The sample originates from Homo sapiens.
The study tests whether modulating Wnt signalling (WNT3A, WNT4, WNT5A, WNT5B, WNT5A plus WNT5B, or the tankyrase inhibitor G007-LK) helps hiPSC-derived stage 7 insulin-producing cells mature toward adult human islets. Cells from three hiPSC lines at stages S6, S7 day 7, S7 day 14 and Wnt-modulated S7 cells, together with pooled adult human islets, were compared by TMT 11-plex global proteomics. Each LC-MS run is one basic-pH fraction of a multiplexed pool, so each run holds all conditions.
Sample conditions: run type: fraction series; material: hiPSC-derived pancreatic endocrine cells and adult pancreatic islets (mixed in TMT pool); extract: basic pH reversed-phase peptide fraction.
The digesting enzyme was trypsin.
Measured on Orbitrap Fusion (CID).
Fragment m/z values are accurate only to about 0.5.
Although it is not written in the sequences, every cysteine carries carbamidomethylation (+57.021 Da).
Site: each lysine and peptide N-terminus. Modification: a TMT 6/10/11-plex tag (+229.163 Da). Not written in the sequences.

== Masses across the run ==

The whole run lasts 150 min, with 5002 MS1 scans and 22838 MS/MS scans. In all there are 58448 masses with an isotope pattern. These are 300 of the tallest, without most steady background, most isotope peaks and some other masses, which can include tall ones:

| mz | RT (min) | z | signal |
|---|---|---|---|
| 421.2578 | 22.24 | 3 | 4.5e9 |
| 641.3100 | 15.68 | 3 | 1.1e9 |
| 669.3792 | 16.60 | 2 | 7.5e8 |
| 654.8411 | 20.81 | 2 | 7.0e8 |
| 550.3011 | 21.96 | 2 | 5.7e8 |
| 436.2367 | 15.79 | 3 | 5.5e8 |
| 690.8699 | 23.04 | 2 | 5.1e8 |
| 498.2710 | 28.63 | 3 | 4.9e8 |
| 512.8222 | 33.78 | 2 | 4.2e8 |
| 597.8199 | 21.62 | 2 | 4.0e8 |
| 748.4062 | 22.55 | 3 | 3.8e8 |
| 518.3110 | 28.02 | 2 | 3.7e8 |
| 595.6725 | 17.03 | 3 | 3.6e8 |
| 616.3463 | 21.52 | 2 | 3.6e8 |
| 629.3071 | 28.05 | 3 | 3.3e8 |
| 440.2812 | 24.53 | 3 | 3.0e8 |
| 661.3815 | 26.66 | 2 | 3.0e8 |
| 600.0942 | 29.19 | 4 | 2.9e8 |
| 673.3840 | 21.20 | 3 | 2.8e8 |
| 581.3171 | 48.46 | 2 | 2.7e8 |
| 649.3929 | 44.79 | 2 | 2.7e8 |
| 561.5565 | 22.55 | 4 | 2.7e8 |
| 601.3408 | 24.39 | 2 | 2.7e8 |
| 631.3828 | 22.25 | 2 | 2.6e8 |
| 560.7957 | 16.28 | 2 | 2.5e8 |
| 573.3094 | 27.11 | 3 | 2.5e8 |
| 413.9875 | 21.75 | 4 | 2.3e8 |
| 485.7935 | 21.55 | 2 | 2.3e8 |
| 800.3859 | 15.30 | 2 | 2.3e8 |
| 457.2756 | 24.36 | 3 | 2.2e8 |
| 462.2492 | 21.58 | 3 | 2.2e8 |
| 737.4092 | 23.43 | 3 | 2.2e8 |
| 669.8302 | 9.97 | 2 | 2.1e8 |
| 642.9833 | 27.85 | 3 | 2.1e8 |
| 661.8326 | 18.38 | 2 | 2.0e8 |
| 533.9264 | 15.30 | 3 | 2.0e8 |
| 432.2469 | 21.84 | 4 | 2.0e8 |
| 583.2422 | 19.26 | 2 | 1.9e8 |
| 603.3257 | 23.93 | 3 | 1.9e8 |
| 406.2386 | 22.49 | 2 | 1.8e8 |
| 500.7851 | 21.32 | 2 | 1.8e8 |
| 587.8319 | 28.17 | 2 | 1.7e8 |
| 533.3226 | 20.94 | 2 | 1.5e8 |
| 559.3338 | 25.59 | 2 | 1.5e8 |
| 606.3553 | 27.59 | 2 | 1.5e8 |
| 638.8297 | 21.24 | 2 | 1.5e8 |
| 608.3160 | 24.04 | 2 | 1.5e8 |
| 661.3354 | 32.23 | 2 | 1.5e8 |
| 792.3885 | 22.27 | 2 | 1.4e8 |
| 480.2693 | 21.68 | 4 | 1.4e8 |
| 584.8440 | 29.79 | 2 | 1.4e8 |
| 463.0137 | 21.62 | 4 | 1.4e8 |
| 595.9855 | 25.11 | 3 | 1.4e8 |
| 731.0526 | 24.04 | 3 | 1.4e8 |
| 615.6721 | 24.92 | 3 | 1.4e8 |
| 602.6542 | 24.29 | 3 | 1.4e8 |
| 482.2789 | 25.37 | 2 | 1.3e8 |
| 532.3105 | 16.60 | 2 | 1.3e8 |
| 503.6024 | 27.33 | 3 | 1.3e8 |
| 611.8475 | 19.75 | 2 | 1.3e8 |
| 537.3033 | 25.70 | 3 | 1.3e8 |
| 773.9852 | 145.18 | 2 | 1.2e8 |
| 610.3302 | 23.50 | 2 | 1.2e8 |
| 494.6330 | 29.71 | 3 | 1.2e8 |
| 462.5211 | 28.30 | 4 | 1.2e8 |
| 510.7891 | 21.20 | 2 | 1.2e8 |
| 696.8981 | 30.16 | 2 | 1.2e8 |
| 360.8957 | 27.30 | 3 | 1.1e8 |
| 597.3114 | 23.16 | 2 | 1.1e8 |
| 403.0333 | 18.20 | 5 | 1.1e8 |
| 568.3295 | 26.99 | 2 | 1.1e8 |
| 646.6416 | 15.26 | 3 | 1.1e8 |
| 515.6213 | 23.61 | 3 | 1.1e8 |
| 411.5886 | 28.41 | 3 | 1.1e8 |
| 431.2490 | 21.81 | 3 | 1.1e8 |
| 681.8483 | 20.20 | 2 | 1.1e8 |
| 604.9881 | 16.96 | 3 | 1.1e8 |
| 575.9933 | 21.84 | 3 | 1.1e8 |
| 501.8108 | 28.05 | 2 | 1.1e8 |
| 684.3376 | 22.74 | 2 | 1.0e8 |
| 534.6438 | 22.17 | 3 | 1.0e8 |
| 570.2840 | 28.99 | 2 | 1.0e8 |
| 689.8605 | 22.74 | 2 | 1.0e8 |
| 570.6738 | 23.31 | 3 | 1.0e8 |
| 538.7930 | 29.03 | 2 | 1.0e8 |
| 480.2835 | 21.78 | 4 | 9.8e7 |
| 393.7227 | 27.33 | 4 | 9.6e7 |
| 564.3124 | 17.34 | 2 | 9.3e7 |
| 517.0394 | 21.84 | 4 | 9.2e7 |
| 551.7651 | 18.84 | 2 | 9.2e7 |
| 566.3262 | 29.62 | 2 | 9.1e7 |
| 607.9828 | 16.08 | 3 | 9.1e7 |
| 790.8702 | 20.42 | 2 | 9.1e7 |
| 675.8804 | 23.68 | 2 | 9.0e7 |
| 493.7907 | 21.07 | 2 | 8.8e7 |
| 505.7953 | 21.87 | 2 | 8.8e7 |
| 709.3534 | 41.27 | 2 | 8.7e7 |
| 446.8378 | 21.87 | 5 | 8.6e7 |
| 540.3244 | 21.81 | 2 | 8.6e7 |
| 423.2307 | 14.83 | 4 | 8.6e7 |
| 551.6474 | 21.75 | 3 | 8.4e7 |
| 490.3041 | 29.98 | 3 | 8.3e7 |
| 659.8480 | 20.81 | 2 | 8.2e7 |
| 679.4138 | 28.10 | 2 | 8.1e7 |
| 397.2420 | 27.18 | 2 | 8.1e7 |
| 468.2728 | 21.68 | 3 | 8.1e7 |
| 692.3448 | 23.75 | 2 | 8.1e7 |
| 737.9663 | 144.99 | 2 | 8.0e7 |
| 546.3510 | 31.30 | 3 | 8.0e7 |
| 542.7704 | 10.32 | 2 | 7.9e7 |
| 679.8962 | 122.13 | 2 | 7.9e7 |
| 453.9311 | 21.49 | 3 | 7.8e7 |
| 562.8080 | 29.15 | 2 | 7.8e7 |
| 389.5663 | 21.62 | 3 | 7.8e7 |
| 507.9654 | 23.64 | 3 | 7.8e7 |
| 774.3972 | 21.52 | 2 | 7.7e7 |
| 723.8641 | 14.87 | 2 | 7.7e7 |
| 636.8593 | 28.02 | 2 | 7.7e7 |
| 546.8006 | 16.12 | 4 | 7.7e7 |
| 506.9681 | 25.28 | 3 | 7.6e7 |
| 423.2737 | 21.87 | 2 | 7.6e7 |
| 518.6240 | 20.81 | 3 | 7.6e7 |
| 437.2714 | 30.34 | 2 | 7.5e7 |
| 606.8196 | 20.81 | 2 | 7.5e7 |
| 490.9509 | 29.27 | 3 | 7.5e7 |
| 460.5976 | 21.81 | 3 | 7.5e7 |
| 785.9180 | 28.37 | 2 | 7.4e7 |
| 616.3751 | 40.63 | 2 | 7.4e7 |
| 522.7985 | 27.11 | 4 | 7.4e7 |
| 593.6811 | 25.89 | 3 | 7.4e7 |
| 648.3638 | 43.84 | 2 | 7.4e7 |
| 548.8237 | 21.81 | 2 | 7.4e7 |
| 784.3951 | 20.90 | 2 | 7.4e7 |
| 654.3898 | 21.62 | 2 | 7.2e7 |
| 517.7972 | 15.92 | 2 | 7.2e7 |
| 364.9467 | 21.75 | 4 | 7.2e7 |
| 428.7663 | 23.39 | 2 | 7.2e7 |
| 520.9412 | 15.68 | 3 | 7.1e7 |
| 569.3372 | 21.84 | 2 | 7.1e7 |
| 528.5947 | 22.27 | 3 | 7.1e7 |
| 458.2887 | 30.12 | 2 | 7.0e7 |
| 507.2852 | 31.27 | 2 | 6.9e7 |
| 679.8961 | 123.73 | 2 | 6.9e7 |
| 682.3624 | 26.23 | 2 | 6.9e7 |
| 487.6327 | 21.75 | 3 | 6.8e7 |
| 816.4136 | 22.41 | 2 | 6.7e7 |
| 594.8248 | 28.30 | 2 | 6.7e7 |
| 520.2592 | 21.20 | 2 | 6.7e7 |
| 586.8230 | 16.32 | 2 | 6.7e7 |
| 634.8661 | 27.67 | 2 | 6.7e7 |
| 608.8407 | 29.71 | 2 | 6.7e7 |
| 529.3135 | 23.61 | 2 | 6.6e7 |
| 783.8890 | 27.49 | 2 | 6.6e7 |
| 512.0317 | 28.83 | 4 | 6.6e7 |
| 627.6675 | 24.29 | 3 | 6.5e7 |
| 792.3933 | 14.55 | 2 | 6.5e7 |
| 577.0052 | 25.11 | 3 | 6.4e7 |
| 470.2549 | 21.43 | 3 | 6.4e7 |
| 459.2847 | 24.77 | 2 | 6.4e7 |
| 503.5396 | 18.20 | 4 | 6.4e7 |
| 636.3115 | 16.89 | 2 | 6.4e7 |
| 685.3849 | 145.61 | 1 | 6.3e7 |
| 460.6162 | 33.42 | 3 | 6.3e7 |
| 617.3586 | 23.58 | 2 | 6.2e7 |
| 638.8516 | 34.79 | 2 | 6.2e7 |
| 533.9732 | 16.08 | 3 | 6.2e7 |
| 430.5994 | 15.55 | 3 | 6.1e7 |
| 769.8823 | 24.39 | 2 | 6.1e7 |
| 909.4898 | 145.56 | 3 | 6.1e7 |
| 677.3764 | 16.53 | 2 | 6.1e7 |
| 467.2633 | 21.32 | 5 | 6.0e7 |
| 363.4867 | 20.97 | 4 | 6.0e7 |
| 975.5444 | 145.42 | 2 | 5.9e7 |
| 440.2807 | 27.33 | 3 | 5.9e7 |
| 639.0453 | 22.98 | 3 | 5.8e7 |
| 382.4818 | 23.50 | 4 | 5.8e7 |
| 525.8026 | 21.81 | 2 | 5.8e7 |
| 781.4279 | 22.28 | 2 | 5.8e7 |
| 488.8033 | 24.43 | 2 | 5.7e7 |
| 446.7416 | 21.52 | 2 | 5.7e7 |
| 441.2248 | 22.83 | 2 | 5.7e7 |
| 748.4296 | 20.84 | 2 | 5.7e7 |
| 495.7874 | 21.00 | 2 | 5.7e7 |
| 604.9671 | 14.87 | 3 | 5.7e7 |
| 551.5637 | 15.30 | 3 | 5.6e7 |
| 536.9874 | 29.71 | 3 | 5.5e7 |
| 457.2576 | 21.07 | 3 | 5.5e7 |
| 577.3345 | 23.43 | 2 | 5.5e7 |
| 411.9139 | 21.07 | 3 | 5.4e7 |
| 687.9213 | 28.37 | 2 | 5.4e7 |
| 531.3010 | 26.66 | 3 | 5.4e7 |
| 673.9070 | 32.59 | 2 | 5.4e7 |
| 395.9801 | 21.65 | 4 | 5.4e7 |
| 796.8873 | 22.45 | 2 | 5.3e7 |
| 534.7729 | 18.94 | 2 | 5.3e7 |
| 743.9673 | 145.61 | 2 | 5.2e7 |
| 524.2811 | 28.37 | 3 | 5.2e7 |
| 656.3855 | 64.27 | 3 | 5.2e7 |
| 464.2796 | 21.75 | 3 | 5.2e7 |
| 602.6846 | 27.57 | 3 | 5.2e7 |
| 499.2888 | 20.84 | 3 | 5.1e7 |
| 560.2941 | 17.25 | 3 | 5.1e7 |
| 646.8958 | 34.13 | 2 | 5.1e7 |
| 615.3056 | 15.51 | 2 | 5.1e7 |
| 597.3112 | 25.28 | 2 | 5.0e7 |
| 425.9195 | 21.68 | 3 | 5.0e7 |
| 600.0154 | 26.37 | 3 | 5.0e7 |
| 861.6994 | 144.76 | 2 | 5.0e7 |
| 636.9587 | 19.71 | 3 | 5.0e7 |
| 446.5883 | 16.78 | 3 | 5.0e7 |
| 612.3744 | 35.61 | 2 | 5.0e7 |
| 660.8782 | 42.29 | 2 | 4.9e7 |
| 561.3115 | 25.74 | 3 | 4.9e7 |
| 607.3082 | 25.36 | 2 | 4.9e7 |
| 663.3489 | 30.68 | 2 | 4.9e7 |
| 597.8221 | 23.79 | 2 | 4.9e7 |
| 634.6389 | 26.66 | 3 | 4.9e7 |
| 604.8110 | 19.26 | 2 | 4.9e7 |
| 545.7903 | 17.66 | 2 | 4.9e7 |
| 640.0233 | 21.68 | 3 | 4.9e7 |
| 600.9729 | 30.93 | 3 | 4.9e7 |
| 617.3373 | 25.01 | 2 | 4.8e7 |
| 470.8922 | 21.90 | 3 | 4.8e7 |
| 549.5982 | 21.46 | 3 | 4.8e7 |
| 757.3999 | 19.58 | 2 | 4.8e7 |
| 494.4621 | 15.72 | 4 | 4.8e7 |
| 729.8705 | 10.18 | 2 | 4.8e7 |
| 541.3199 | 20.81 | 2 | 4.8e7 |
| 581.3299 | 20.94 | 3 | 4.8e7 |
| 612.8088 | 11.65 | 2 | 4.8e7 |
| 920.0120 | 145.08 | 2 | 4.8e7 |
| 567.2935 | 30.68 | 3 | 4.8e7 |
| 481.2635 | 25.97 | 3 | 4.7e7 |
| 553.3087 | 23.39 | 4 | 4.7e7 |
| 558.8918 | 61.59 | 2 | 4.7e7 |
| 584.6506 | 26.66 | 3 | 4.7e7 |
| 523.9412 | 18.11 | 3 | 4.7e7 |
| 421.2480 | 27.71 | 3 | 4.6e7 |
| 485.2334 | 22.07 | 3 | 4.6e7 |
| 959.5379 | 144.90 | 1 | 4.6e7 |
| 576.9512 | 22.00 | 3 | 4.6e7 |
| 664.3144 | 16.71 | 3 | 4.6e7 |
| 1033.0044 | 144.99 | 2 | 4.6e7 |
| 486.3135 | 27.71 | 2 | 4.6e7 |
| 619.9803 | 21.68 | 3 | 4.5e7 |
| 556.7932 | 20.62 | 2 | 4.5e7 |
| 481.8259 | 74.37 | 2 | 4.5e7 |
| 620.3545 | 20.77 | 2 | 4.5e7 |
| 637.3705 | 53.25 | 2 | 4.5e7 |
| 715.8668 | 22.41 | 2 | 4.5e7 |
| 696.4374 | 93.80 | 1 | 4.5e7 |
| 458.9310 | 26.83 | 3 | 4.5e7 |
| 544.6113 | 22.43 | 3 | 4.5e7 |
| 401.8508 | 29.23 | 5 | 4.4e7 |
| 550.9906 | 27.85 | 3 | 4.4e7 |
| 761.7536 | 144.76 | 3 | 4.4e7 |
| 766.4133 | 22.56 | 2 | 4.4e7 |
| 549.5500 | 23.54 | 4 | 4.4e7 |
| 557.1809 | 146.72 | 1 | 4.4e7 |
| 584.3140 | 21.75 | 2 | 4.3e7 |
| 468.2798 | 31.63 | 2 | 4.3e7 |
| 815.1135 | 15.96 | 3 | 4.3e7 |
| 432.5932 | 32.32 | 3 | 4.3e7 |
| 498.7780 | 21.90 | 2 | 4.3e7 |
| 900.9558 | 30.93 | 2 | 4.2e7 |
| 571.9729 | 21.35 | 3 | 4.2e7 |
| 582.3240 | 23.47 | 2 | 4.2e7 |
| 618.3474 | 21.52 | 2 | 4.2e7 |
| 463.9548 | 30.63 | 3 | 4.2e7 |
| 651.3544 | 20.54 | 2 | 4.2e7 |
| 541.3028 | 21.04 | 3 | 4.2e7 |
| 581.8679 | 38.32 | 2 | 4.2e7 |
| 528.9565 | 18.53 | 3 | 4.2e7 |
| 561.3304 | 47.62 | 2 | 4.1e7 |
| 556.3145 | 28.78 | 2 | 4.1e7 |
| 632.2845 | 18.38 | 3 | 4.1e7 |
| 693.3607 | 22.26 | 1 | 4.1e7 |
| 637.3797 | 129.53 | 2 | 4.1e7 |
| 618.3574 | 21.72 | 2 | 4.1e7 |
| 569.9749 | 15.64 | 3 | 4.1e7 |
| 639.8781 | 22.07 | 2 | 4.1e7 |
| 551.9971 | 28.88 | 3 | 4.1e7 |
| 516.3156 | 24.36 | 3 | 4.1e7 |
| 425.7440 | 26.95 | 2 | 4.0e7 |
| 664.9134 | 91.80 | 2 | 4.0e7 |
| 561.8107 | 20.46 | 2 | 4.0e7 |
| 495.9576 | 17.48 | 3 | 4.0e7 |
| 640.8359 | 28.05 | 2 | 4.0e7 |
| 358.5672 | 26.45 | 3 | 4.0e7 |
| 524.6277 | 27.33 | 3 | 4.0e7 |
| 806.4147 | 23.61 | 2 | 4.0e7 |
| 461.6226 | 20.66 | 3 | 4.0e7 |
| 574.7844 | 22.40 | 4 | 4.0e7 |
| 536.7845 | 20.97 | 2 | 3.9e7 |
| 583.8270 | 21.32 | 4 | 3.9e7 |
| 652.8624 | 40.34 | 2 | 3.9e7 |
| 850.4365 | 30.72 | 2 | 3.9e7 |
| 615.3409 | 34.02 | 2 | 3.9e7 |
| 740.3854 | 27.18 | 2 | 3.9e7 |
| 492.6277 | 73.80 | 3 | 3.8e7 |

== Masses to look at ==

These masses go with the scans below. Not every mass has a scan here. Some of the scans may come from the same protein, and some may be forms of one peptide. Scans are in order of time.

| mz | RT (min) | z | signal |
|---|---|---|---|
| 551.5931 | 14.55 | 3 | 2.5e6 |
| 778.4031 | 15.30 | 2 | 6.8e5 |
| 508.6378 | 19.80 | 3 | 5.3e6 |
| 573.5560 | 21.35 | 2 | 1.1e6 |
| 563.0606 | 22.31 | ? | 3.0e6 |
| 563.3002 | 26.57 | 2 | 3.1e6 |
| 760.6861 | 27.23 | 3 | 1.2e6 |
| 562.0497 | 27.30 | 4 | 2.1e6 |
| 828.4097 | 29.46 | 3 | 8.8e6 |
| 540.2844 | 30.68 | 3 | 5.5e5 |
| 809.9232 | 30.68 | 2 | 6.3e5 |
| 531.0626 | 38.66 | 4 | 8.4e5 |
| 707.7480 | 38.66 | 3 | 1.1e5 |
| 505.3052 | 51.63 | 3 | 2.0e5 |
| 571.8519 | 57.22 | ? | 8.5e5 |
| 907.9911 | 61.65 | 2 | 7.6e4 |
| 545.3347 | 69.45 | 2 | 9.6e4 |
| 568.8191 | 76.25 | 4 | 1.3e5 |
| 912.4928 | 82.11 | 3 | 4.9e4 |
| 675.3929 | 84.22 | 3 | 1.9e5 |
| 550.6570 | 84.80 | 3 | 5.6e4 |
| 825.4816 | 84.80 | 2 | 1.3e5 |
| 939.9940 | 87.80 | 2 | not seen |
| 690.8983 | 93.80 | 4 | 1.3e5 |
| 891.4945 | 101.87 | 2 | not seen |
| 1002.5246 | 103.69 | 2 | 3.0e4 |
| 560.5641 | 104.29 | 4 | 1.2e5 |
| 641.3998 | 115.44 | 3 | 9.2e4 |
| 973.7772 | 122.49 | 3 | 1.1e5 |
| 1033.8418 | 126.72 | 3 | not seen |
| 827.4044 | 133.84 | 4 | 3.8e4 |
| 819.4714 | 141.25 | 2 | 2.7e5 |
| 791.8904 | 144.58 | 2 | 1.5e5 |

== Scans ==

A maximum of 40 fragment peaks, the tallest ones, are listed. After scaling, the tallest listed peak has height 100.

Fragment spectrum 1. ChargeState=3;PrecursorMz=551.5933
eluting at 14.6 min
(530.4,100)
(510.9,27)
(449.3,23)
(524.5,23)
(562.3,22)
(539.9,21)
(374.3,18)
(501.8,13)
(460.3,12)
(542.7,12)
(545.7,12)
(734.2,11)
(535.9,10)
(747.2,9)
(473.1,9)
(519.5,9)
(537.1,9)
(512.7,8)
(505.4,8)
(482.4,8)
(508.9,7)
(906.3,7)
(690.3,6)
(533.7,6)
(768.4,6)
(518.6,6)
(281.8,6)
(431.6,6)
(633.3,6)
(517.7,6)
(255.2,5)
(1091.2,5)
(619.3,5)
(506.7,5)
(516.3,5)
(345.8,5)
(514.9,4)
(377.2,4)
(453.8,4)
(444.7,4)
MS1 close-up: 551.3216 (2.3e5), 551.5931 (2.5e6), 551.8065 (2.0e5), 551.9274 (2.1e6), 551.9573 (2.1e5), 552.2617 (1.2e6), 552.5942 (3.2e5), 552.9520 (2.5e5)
Top candidate: M(+15.99)QGGDGDGGALGHHV (99%)
Explained peaks: 255.2 -> y2+, 374.3 -> y8++, 377.2 -> b1+, 431.6 -> y9++, 444.7 -> b7-H2O++, 449.3 -> y4+, 453.8 -> b7++, 460.3 -> y10++, 473.1 -> b8-H2O++, 482.4 -> b8++, 501.8 -> b9-H2O++, 505.4 -> b2+, 508.9 -> y11-H2O++, 510.9 -> b9++, 512.7 -> b14+++, 517.7 -> y11++, 545.7 -> prec-H2O+++, 562.3 -> y5+ or b3+, 619.3 -> b4+, 633.3 -> y6+, 690.3 -> y7+, 734.2 -> b5+, 747.2 -> y8+, 768.4 -> b14++, 906.3 -> b7+

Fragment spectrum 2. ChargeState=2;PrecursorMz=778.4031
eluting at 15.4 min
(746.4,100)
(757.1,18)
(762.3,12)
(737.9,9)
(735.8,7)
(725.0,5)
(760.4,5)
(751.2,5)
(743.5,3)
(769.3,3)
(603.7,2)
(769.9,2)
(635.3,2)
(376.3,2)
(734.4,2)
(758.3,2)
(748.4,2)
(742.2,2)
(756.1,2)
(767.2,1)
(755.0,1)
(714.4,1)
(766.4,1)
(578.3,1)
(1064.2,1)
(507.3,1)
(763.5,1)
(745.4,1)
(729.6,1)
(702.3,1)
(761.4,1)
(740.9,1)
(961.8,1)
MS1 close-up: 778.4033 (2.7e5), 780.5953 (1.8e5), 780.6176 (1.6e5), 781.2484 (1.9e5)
Top candidate: SNNSM(+15.99)AQAMK (90%)
Explained peaks: 751.2 -> a5+, 760.4 -> y5-NH3+, 762.3 -> b5-NH3+, 763.5 -> b5-NH3+ 13C, 769.3 -> prec-H2O++

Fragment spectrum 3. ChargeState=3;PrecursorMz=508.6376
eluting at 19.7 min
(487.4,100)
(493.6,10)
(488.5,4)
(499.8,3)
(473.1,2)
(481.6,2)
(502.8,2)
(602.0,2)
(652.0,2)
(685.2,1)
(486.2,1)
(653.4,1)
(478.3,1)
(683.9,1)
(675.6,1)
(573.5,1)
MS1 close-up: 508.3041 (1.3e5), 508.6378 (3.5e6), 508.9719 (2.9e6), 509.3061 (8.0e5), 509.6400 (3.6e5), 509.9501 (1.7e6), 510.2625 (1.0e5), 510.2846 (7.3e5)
Top candidate: KLTGSTVGM(+15.99)R (90%)
Explained peaks: 502.8 -> prec-H2O+++

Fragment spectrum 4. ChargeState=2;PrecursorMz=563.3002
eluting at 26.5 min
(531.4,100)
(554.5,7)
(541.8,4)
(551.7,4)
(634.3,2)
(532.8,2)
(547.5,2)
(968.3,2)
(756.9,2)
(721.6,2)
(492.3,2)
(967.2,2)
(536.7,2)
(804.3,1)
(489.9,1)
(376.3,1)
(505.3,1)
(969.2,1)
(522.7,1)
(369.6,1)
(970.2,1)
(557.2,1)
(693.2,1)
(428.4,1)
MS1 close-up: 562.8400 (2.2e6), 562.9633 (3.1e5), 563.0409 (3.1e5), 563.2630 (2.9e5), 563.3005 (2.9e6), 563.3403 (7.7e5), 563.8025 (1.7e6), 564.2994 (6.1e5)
Top candidate: QFEGLM(+15.99)R (90%)
Explained peaks: 554.5 -> prec-H2O++, 634.3 -> b3+

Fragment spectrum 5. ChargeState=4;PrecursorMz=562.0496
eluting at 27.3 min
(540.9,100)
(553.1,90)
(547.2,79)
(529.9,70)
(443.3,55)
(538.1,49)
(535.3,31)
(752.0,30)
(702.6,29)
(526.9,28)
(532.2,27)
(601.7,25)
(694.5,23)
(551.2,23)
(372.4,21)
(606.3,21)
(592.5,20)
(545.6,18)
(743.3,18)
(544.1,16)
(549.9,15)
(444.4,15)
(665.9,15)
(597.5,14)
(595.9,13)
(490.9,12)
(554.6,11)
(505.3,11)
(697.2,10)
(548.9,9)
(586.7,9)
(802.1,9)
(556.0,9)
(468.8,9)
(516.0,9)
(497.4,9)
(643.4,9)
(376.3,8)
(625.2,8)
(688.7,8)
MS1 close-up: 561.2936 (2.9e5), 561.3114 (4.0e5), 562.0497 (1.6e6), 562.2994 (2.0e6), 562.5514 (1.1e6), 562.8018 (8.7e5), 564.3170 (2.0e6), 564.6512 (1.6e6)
Top candidate: QLTANTGHTIHVHYPGNR (99%)
Explained peaks: 443.3 -> y4+, 444.4 -> y4+ 13C, 526.9 -> b8++, 535.3 -> y14+++, 547.2 -> y9++, 597.5 -> y10++, 606.3 -> y5+, 643.4 -> b4+, 665.9 -> y11++, 694.5 -> y12++, 702.6 -> b11++, 743.3 -> y6+, 752.0 -> b12++, 802.1 -> y14++

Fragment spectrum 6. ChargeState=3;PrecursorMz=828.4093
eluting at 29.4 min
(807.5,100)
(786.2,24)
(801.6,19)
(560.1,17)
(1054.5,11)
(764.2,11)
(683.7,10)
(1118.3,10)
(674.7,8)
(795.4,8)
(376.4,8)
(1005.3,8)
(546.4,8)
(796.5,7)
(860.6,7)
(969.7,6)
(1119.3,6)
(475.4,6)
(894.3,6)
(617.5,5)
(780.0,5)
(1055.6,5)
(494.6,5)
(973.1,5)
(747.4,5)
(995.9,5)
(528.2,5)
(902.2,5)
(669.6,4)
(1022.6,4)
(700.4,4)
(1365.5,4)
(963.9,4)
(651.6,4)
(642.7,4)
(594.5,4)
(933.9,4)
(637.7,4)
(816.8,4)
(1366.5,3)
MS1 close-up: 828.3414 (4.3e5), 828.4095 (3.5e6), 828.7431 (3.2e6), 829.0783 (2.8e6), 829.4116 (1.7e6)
Top candidate: TYPGVM(+15.99)HSSCPQEM(+15.99)AAVK (99%)
Explained peaks: 376.4 -> y1+, 475.4 -> y2+, 546.4 -> y3+, 560.1 -> b8++ or y8++, 617.5 -> y4+, 683.7 -> y10++ or b10++, 764.2 -> y5+, 795.4 -> y12++, 894.3 -> b6+, 933.9 -> b14++, 969.7 -> b15++, 1005.3 -> b16++, 1054.5 -> b17++, 1118.3 -> b8+ or y8+

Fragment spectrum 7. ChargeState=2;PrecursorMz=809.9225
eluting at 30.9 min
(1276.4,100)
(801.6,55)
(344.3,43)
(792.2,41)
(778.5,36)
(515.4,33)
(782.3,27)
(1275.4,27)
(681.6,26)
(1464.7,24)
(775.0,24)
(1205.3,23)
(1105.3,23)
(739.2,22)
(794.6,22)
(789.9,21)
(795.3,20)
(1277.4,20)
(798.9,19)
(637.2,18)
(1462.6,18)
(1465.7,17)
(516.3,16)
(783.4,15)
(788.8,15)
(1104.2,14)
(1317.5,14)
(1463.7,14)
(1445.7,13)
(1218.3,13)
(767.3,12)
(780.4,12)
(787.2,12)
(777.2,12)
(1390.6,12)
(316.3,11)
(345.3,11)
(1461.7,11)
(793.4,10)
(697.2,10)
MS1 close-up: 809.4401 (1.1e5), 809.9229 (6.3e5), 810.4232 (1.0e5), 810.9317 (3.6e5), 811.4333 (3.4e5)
Top candidate: NPQQDYELVQR (90%)
Explained peaks: 316.3 -> a1+, 344.3 -> b1+, 515.4 -> y4+, 697.2 -> b4+, 794.6 -> b5-H2O+

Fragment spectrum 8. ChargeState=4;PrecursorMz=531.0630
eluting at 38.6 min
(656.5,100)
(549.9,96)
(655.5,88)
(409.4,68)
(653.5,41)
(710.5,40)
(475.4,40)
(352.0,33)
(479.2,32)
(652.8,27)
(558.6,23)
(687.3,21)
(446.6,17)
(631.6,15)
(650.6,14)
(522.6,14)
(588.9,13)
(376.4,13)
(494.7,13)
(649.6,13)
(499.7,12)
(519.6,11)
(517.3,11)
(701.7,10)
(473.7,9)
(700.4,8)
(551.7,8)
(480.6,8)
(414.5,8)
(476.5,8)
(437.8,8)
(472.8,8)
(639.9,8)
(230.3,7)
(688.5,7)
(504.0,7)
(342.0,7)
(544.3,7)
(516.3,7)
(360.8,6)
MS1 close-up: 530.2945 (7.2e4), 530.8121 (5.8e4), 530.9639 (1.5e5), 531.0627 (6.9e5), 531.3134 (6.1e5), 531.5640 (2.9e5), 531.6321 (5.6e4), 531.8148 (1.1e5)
Top candidate: KDDGLQYRPDVK (99%)
Explained peaks: 352.0 -> b2++, 376.4 -> y1+, 409.4 -> b3++, 437.8 -> b4++, 475.4 -> y2+, 476.5 -> y2+ 13C, 479.2 -> b8+++, 504.0 -> y6++, 558.6 -> b6++, 639.9 -> b7++, 652.8 -> y9++, 687.3 -> y4+, 688.5 -> y4+ 13C, 710.5 -> y10++

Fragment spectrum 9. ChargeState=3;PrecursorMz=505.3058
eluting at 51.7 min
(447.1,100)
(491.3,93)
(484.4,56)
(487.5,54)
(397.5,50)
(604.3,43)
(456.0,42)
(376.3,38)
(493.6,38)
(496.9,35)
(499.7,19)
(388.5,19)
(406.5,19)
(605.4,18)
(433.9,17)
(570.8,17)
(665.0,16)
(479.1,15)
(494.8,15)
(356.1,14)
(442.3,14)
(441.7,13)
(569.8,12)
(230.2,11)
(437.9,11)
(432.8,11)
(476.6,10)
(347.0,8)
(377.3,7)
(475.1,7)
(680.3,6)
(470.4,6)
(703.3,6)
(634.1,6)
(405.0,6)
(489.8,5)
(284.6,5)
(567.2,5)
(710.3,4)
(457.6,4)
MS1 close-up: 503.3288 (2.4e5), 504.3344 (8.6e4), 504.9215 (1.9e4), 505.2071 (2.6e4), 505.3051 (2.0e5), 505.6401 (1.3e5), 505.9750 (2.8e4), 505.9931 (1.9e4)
Top candidate: EHLTTVLDK (99%)
Explained peaks: 356.1 -> b4++, 376.3 -> y1+, 377.3 -> y1+ 13C, 406.5 -> b5++, 456.0 -> b6++, 491.3 -> y2+, 499.7 -> prec-H2O+++, 604.3 -> y3+, 605.4 -> y3+ 13C, 703.3 -> y4+, 710.3 -> b4+

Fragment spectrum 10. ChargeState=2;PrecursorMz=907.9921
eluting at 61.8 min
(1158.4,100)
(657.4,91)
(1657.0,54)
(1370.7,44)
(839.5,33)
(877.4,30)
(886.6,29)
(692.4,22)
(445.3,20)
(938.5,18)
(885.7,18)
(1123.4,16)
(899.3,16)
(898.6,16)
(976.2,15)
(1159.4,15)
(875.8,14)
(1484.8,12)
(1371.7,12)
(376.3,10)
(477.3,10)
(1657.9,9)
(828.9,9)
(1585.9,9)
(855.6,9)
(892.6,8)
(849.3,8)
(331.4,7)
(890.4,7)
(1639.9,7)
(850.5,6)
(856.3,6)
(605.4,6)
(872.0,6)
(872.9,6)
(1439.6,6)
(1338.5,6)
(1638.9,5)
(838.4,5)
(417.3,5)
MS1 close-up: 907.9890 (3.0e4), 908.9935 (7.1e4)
Top candidate: TNPDGYVFSQTK (99%)
Explained peaks: 331.4 -> b1+, 376.3 -> y1+, 417.3 -> a2+, 445.3 -> b2+, 477.3 -> y2+, 605.4 -> y3+, 657.4 -> b4+, 692.4 -> y4+, 839.5 -> y5+, 877.4 -> b6+, 899.3 -> prec-H2O++, 938.5 -> y6+, 1123.4 -> b8+, 1338.5 -> b10+, 1370.7 -> y10+, 1371.7 -> y10+ 13C, 1439.6 -> b11+, 1484.8 -> y11+

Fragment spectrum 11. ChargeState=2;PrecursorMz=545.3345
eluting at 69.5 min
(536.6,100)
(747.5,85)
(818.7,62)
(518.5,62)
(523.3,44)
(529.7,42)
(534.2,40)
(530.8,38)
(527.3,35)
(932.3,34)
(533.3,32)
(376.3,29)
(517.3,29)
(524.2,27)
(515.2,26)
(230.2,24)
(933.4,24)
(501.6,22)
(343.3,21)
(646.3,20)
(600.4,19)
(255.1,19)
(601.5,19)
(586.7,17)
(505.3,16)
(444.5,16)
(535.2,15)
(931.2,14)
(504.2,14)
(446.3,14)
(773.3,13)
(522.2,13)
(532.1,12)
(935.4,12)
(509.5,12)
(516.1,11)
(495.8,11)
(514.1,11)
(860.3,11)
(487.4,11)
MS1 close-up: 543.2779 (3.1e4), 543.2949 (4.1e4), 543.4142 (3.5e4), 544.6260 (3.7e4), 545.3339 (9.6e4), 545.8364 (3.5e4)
Top candidate: LTGVFAPR (80%)
Explained peaks: 255.1 -> y2-NH3+, 343.3 -> y3+ or b1+, 444.5 -> b2+, 501.6 -> b3+, 536.6 -> prec-H2O++, 600.4 -> b4+, 646.3 -> y6+, 747.5 -> y7+ or b5+, 818.7 -> b6+

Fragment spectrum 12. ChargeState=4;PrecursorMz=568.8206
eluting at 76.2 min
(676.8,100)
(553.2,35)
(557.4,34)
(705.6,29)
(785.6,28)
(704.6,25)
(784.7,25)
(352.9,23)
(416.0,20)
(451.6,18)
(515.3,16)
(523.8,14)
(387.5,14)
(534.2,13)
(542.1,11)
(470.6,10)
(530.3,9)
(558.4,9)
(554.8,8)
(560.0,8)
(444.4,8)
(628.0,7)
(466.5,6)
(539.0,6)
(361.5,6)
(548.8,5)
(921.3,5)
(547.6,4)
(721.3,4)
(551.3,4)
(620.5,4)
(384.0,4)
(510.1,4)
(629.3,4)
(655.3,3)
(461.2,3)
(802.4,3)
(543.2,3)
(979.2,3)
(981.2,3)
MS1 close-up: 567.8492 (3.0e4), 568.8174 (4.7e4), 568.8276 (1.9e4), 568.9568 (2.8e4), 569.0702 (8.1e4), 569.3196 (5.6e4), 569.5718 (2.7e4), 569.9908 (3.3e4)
Top candidate: TILM(+15.99)CGPLIKEETHR (99%)
Explained peaks: 352.9 -> b4++, 444.4 -> b2+, 451.6 -> y9+++, 470.6 -> y10+++, 523.8 -> y11+++, 542.1 -> y4+, 543.2 -> y4+ 13C, 557.4 -> b3+, 558.4 -> b3+ 13C, 628.0 -> y8++, 676.8 -> y9++, 704.6 -> b4+ or y10++, 981.2 -> b13++

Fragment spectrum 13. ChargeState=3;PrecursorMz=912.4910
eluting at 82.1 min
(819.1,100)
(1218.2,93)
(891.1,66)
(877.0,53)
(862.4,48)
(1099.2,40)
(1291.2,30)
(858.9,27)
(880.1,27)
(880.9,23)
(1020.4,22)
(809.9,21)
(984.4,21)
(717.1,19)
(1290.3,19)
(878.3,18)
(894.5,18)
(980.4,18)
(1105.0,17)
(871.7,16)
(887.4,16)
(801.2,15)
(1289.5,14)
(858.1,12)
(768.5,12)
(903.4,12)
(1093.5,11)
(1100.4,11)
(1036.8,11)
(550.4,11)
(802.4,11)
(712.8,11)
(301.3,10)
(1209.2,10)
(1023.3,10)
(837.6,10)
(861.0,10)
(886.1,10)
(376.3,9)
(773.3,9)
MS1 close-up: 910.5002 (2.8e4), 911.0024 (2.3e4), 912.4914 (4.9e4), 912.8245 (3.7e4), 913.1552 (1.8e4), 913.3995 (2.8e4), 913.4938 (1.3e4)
Top candidate: APEAAVSEDGKSDDELLSSK (99%)
Explained peaks: 376.3 -> y1+, 550.4 -> y3+ or b9++, 768.5 -> b6+, 801.2 -> b12++, 809.9 -> y11-H2O++, 819.1 -> y11++, 858.9 -> b13++, 877.0 -> y12++, 887.4 -> y6-H2O+, 980.4 -> b15++, 984.4 -> b8+ or y14++, 1020.4 -> y7+, 1036.8 -> b16++, 1093.5 -> b17++, 1099.2 -> b9+, 1100.4 -> b9+ 13C, 1105.0 -> y17++, 1209.2 -> y19-H2O++, 1218.2 -> y19++

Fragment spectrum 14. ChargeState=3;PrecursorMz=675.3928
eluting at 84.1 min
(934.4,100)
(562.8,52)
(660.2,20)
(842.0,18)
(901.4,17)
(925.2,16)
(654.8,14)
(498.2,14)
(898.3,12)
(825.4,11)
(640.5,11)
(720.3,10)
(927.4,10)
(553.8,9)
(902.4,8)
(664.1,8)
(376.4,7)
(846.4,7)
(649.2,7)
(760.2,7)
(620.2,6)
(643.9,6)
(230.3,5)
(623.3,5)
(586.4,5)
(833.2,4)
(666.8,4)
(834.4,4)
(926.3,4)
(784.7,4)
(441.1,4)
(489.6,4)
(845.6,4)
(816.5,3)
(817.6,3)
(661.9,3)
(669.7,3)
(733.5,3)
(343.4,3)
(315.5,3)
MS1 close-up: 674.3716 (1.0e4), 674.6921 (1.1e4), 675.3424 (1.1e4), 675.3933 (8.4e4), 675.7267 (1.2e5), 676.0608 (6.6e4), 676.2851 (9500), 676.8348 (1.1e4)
Top candidate: LNESLDENFKK (99%)
Explained peaks: 315.5 -> a1+, 343.4 -> b1+, 376.4 -> y1+, 441.1 -> y3++, 498.2 -> y4++, 553.8 -> y5-H2O++ or y5-NH3++, 562.8 -> y5++, 586.4 -> b3+, 620.2 -> y6++, 669.7 -> prec-H2O+++, 720.3 -> y8++, 733.5 -> y2+, 784.7 -> y9++, 825.4 -> b10++, 842.0 -> y10++, 901.4 -> b6+, 902.4 -> b6+ 13C

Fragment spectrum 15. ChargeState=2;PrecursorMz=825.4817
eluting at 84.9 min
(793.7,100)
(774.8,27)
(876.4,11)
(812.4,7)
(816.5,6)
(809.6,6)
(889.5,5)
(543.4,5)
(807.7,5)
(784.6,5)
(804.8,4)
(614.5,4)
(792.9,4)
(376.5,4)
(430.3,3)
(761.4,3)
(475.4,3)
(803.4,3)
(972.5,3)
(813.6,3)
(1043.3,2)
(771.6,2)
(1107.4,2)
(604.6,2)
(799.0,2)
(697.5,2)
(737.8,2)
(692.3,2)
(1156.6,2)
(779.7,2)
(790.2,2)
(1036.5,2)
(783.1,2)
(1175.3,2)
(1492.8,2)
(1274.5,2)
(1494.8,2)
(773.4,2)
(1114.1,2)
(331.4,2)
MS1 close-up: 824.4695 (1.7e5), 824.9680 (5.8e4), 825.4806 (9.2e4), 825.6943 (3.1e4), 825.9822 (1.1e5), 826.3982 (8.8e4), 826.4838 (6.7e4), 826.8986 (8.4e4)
Top candidate: TVIAM(+15.99)N(+0.98)GIEVK (99%)
Explained peaks: 331.4 -> b1+, 376.5 -> y1+, 430.3 -> b2+, 475.4 -> y2+, 543.4 -> b3+, 604.6 -> y3+, 614.5 -> b4+, 761.4 -> b5+, 774.8 -> y5+, 816.5 -> prec-H2O++, 876.4 -> b6+, 889.5 -> y6+

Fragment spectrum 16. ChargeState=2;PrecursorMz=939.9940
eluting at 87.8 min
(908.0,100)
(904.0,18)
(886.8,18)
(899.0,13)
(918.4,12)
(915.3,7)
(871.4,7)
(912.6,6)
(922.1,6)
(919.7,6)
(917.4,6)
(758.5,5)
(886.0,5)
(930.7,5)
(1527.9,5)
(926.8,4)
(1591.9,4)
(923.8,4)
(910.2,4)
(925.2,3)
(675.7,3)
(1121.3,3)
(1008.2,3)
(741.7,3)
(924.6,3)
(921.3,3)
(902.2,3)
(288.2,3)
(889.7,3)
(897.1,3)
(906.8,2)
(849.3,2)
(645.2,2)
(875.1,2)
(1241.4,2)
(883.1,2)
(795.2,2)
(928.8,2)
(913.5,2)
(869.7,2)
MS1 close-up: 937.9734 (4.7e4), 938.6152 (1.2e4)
Top candidate: DTQALLSATQAM(+15.99)DLR (90%)
Explained peaks: 288.2 -> y2+, 645.2 -> b4+, 758.5 -> b5+, 871.4 -> b6+, 921.3 -> y8+, 1008.2 -> y9+, 1121.3 -> y10+, 1591.9 -> b13+

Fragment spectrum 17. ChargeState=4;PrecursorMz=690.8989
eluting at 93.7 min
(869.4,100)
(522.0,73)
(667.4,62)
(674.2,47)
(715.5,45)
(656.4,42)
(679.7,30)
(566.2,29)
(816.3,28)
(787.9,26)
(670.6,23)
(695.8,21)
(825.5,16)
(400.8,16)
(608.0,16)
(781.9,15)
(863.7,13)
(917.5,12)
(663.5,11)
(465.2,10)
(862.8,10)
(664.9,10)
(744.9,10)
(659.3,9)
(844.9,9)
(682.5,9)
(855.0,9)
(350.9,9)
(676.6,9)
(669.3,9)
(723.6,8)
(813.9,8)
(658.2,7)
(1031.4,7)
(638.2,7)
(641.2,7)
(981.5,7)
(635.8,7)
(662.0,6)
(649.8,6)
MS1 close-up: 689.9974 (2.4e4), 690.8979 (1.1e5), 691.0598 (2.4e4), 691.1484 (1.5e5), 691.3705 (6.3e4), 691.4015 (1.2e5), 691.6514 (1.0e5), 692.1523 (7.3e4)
Top candidate: KLVESDSDINANKEELLR (98%)
Explained peaks: 350.9 -> b2++, 465.2 -> b4++, 566.2 -> b6++ or y7++, 641.2 -> y5-H2O+, 659.3 -> y5+, 682.5 -> b2-H2O+, 723.6 -> b9++, 816.3 -> y12++ or b11++, 825.5 -> b16+++, 981.5 -> y15++, 1031.4 -> y16++

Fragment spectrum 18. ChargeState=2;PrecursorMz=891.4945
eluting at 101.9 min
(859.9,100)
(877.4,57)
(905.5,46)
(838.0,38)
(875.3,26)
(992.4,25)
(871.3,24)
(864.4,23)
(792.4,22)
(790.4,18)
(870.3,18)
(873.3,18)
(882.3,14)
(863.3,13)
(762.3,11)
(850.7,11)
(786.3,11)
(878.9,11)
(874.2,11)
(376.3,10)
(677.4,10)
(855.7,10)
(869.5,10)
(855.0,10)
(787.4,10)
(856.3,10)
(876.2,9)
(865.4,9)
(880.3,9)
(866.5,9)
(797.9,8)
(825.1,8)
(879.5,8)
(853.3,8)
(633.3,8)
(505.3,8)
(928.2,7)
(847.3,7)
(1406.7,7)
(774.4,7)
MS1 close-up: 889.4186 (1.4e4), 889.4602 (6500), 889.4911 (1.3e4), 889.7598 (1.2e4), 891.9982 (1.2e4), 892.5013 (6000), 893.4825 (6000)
Top candidate: VGQYLN(+0.98)CIVEK (95%)
Explained peaks: 376.3 -> y1+, 505.3 -> y2+, 677.4 -> b4+, 790.4 -> b5+, 877.4 -> y5+, 882.3 -> prec-H2O++, 905.5 -> b6+, 992.4 -> y6+, 1406.7 -> b10+

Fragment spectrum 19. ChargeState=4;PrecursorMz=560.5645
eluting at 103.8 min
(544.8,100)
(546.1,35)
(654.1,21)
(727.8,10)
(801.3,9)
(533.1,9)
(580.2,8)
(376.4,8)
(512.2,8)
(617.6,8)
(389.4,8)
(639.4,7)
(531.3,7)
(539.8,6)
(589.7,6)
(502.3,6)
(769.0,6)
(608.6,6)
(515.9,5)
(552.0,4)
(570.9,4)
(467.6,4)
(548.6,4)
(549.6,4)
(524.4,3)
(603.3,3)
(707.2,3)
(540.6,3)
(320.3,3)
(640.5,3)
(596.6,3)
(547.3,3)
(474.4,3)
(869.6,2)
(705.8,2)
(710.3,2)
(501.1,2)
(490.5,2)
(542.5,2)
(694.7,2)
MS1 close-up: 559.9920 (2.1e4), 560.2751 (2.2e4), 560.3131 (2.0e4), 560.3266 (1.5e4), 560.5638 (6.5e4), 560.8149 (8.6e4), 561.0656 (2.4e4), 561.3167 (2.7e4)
Top candidate: QYADKLEFM(+15.99)HILTR (99%)
Explained peaks: 389.4 -> y3+, 502.3 -> y4+, 533.1 -> b5++, 639.4 -> y5+, 640.5 -> y5+ 13C, 654.1 -> b7++, 707.2 -> b4+, 727.8 -> b8++, 801.3 -> b9++, 869.6 -> b10++

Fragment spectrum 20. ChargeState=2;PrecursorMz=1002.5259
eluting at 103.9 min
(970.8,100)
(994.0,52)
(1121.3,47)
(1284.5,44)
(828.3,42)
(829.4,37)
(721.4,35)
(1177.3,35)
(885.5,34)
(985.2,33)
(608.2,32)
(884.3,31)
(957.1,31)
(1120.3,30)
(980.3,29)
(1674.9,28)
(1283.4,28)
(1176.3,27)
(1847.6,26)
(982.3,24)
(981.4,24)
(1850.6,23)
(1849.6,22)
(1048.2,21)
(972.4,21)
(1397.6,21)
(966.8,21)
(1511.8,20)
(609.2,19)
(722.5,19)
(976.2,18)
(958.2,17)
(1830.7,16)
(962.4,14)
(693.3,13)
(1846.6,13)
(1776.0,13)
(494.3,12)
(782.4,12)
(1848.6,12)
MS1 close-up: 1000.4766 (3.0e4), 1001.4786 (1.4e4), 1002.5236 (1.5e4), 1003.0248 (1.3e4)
Top candidate: TYNLYYEGQNLQLR (90%)
Explained peaks: 494.3 -> b2+, 608.2 -> b3+, 693.3 -> a4+, 721.4 -> b4+, 722.5 -> b4+ 13C, 828.3 -> y7+, 884.3 -> b5+, 957.1 -> y8+, 958.2 -> y8+ 13C, 1120.3 -> y9+, 1176.3 -> b7+, 1283.4 -> y10+

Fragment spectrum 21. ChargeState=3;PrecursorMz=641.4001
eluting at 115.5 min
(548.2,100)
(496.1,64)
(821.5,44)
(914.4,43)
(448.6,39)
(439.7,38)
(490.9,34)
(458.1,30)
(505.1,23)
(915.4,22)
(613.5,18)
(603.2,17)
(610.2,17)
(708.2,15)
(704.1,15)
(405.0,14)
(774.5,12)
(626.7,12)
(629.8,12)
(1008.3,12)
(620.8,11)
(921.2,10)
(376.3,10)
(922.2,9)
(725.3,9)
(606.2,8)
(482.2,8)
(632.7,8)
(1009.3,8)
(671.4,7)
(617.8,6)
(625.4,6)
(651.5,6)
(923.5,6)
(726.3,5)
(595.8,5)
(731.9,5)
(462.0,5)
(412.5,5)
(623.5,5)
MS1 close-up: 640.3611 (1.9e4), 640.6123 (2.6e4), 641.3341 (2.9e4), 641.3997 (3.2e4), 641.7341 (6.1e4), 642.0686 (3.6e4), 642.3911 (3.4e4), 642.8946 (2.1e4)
Top candidate: LQTVHSIPLTINK (99%)
Explained peaks: 376.3 -> y1+, 405.0 -> b5++, 448.6 -> b6++, 458.1 -> y6++, 505.1 -> b7++ or y7-H2O++, 603.2 -> y3+, 610.2 -> b9++, 626.7 -> y9++, 671.4 -> b4+, 704.1 -> y4+, 708.2 -> b11-NH3++ or b11-H2O++, 914.4 -> y6+, 915.4 -> y6+ 13C, 1008.3 -> b7+, 1009.3 -> b7+ 13C

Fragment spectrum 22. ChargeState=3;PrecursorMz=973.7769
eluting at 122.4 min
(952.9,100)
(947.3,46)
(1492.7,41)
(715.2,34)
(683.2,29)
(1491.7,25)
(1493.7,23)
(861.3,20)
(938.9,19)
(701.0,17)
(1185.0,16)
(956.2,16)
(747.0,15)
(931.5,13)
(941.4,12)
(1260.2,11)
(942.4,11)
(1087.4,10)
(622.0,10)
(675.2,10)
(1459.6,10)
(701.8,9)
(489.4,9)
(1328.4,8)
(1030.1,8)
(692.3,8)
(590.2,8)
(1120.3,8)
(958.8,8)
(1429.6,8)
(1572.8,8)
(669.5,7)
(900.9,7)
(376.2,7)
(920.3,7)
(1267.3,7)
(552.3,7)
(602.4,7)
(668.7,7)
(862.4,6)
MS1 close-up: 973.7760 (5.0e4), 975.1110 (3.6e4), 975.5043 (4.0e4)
Top candidate: ANHGPGM(+15.99)AM(+15.99)NWPQFEEWSADLNR (90%)
Explained peaks: 552.3 -> b3+, 622.0 -> b10++, 675.2 -> y6+, 715.2 -> b11++, 861.3 -> y7+, 862.4 -> y7+ 13C, 900.9 -> b14++, 1030.1 -> b16++, 1491.7 -> y12+

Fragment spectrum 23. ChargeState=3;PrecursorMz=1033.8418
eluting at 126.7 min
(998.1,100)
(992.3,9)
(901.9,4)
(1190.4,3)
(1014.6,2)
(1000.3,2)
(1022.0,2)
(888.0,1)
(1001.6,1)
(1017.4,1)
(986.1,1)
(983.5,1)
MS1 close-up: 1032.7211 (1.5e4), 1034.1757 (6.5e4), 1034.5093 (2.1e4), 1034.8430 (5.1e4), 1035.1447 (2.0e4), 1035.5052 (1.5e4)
Top candidate: no confident match

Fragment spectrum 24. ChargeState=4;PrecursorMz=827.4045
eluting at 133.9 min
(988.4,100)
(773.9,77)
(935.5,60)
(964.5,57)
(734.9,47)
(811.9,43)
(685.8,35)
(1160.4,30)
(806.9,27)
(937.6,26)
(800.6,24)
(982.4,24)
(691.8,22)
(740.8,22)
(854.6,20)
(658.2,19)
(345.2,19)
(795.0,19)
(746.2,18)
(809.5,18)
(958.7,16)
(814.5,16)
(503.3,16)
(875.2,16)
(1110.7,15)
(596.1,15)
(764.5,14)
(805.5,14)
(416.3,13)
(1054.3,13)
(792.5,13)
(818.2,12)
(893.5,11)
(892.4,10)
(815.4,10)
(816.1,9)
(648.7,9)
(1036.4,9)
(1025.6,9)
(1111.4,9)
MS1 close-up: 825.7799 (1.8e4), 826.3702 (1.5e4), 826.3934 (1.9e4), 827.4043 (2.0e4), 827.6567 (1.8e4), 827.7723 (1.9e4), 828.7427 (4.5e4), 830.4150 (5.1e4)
Top candidate: DPHAEEFEDKEWTFVIENESPSGR (99%)
Explained peaks: 345.2 -> b1+, 416.3 -> y4+, 503.3 -> y5+, 658.2 -> b12+++, 691.8 -> b13+++, 740.8 -> b14+++, 746.2 -> y7+, 773.9 -> b15+++, 800.6 -> y18+++, 854.6 -> b17+++, 875.2 -> y8+, 893.5 -> b11++, 935.5 -> b19+++, 964.5 -> b20+++, 988.4 -> y9+, 1110.7 -> b14++, 1160.4 -> b15++

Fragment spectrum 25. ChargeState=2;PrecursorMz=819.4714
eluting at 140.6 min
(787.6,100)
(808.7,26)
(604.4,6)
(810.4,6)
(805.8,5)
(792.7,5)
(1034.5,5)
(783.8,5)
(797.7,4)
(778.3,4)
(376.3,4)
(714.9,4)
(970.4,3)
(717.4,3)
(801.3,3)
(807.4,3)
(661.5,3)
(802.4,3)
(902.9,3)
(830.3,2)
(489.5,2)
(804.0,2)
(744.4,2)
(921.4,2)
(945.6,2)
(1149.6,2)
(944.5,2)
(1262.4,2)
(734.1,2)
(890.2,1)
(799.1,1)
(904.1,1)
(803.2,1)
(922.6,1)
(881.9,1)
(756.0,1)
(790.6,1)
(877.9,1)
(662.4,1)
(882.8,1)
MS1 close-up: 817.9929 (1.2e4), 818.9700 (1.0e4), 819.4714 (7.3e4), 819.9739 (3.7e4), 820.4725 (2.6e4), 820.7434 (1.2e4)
Top candidate: VCDLIM(+15.99)TAIK (99%)
Explained peaks: 376.3 -> y1+, 604.4 -> b3+, 661.5 -> y4+, 662.4 -> y4+ 13C, 717.4 -> b4+, 808.7 -> y5+, 810.4 -> prec-H2O++, 1034.5 -> y7+

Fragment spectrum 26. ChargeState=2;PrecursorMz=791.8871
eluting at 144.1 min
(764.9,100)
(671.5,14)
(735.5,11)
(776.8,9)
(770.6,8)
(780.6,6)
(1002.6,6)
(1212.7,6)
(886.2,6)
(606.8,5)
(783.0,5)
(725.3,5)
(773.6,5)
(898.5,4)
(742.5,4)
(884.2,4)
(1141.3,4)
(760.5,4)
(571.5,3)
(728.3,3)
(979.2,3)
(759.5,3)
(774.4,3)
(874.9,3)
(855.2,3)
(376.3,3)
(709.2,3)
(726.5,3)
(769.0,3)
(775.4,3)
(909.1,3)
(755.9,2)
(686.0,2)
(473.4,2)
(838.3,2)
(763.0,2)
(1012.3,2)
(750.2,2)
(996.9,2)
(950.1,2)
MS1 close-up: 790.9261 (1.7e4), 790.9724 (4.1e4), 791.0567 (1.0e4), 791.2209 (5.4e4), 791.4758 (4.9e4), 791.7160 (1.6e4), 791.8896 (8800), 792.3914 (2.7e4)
Top candidate: no reliable match

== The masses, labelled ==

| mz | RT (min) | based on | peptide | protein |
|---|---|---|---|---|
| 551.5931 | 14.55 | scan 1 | M(+15.99)QGGDGDGGALGHHV | SEPTIN2 |
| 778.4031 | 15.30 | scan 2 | SNNSM(+15.99)AQAMK | CHMP2A |
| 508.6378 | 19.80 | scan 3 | KLTGSTVGM(+15.99)R | MVD |
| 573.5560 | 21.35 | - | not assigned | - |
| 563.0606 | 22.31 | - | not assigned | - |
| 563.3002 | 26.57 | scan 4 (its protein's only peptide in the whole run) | QFEGLM(+15.99)R | TPCN1 (rests on one peptide) |
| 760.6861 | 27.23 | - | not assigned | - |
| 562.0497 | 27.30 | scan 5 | QLTANTGHTIHVHYPGNR | HUWE1 |
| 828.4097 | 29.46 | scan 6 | TYPGVM(+15.99)HSSCPQEM(+15.99)AAVK | LYPLA2 |
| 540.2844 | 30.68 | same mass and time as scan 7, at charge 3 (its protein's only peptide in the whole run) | NPQQDYELVQR | MAP4K5 (rests on one peptide) |
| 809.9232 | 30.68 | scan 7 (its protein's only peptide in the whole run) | NPQQDYELVQR | MAP4K5 (rests on one peptide) |
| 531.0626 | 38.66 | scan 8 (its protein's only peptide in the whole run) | KDDGLQYRPDVK | TMEFF1 (rests on one peptide) |
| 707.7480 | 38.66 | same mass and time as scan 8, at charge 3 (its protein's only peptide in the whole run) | KDDGLQYRPDVK | TMEFF1 (rests on one peptide) |
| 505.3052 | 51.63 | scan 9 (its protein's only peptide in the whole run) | EHLTTVLDK | ORC3 (rests on one peptide) |
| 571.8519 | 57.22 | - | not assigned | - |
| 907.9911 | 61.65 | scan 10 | TNPDGYVFSQTK | CPA2 |
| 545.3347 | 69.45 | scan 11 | LTGVFAPR (uncertain) | - |
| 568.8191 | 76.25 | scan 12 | TILM(+15.99)CGPLIKEETHR | PELP1 |
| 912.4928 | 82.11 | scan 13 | APEAAVSEDGKSDDELLSSK | NAV1 |
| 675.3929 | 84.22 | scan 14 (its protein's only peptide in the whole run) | LNESLDENFKK | BAIAP2L1 (rests on one peptide) |
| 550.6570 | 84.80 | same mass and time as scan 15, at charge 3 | TVIAM(+15.99)N(+0.98)GIEVK | BCR |
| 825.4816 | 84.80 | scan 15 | TVIAM(+15.99)N(+0.98)GIEVK | BCR |
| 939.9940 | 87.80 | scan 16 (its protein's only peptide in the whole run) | DTQALLSATQAM(+15.99)DLR | SLC26A6 (rests on one peptide) |
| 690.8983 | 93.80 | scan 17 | KLVESDSDINANKEELLR | NAV1 |
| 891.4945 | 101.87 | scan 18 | VGQYLN(+0.98)CIVEK | PDCD11 |
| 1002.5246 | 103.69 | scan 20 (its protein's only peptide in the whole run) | TYNLYYEGQNLQLR | RASSF2 (rests on one peptide) |
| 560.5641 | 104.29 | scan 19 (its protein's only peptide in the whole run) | QYADKLEFM(+15.99)HILTR | CASP3 (rests on one peptide) |
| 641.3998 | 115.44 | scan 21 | LQTVHSIPLTINK | BCR |
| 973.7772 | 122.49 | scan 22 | ANHGPGM(+15.99)AM(+15.99)NWPQFEEWSADLNR | PACSIN2 |
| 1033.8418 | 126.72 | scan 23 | not assigned | - |
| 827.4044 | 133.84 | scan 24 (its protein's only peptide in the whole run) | DPHAEEFEDKEWTFVIENESPSGR | EHBP1 (rests on one peptide) |
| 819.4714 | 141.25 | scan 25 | VCDLIM(+15.99)TAIK | HUWE1 |
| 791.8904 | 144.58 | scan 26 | not assigned | - |

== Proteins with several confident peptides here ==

- Scans 5 and 25: 2 peptides of E3 ubiquitin-protein ligase HUWE1 (HUWE1, Q7Z6Z7). These scans cover residues 1461-1470 and 2552-2569 of its 4374 residues.
- Scans 13 and 17: 2 peptides of Neuron navigator 1 (NAV1, Q8NEY1). These scans cover residues 188-207 and 1697-1714 of its 1877 residues.
- Scans 15 and 21: 2 peptides of Breakpoint cluster region protein (BCR, P11274). These scans cover residues 889-901 and 1018-1028 of its 1271 residues.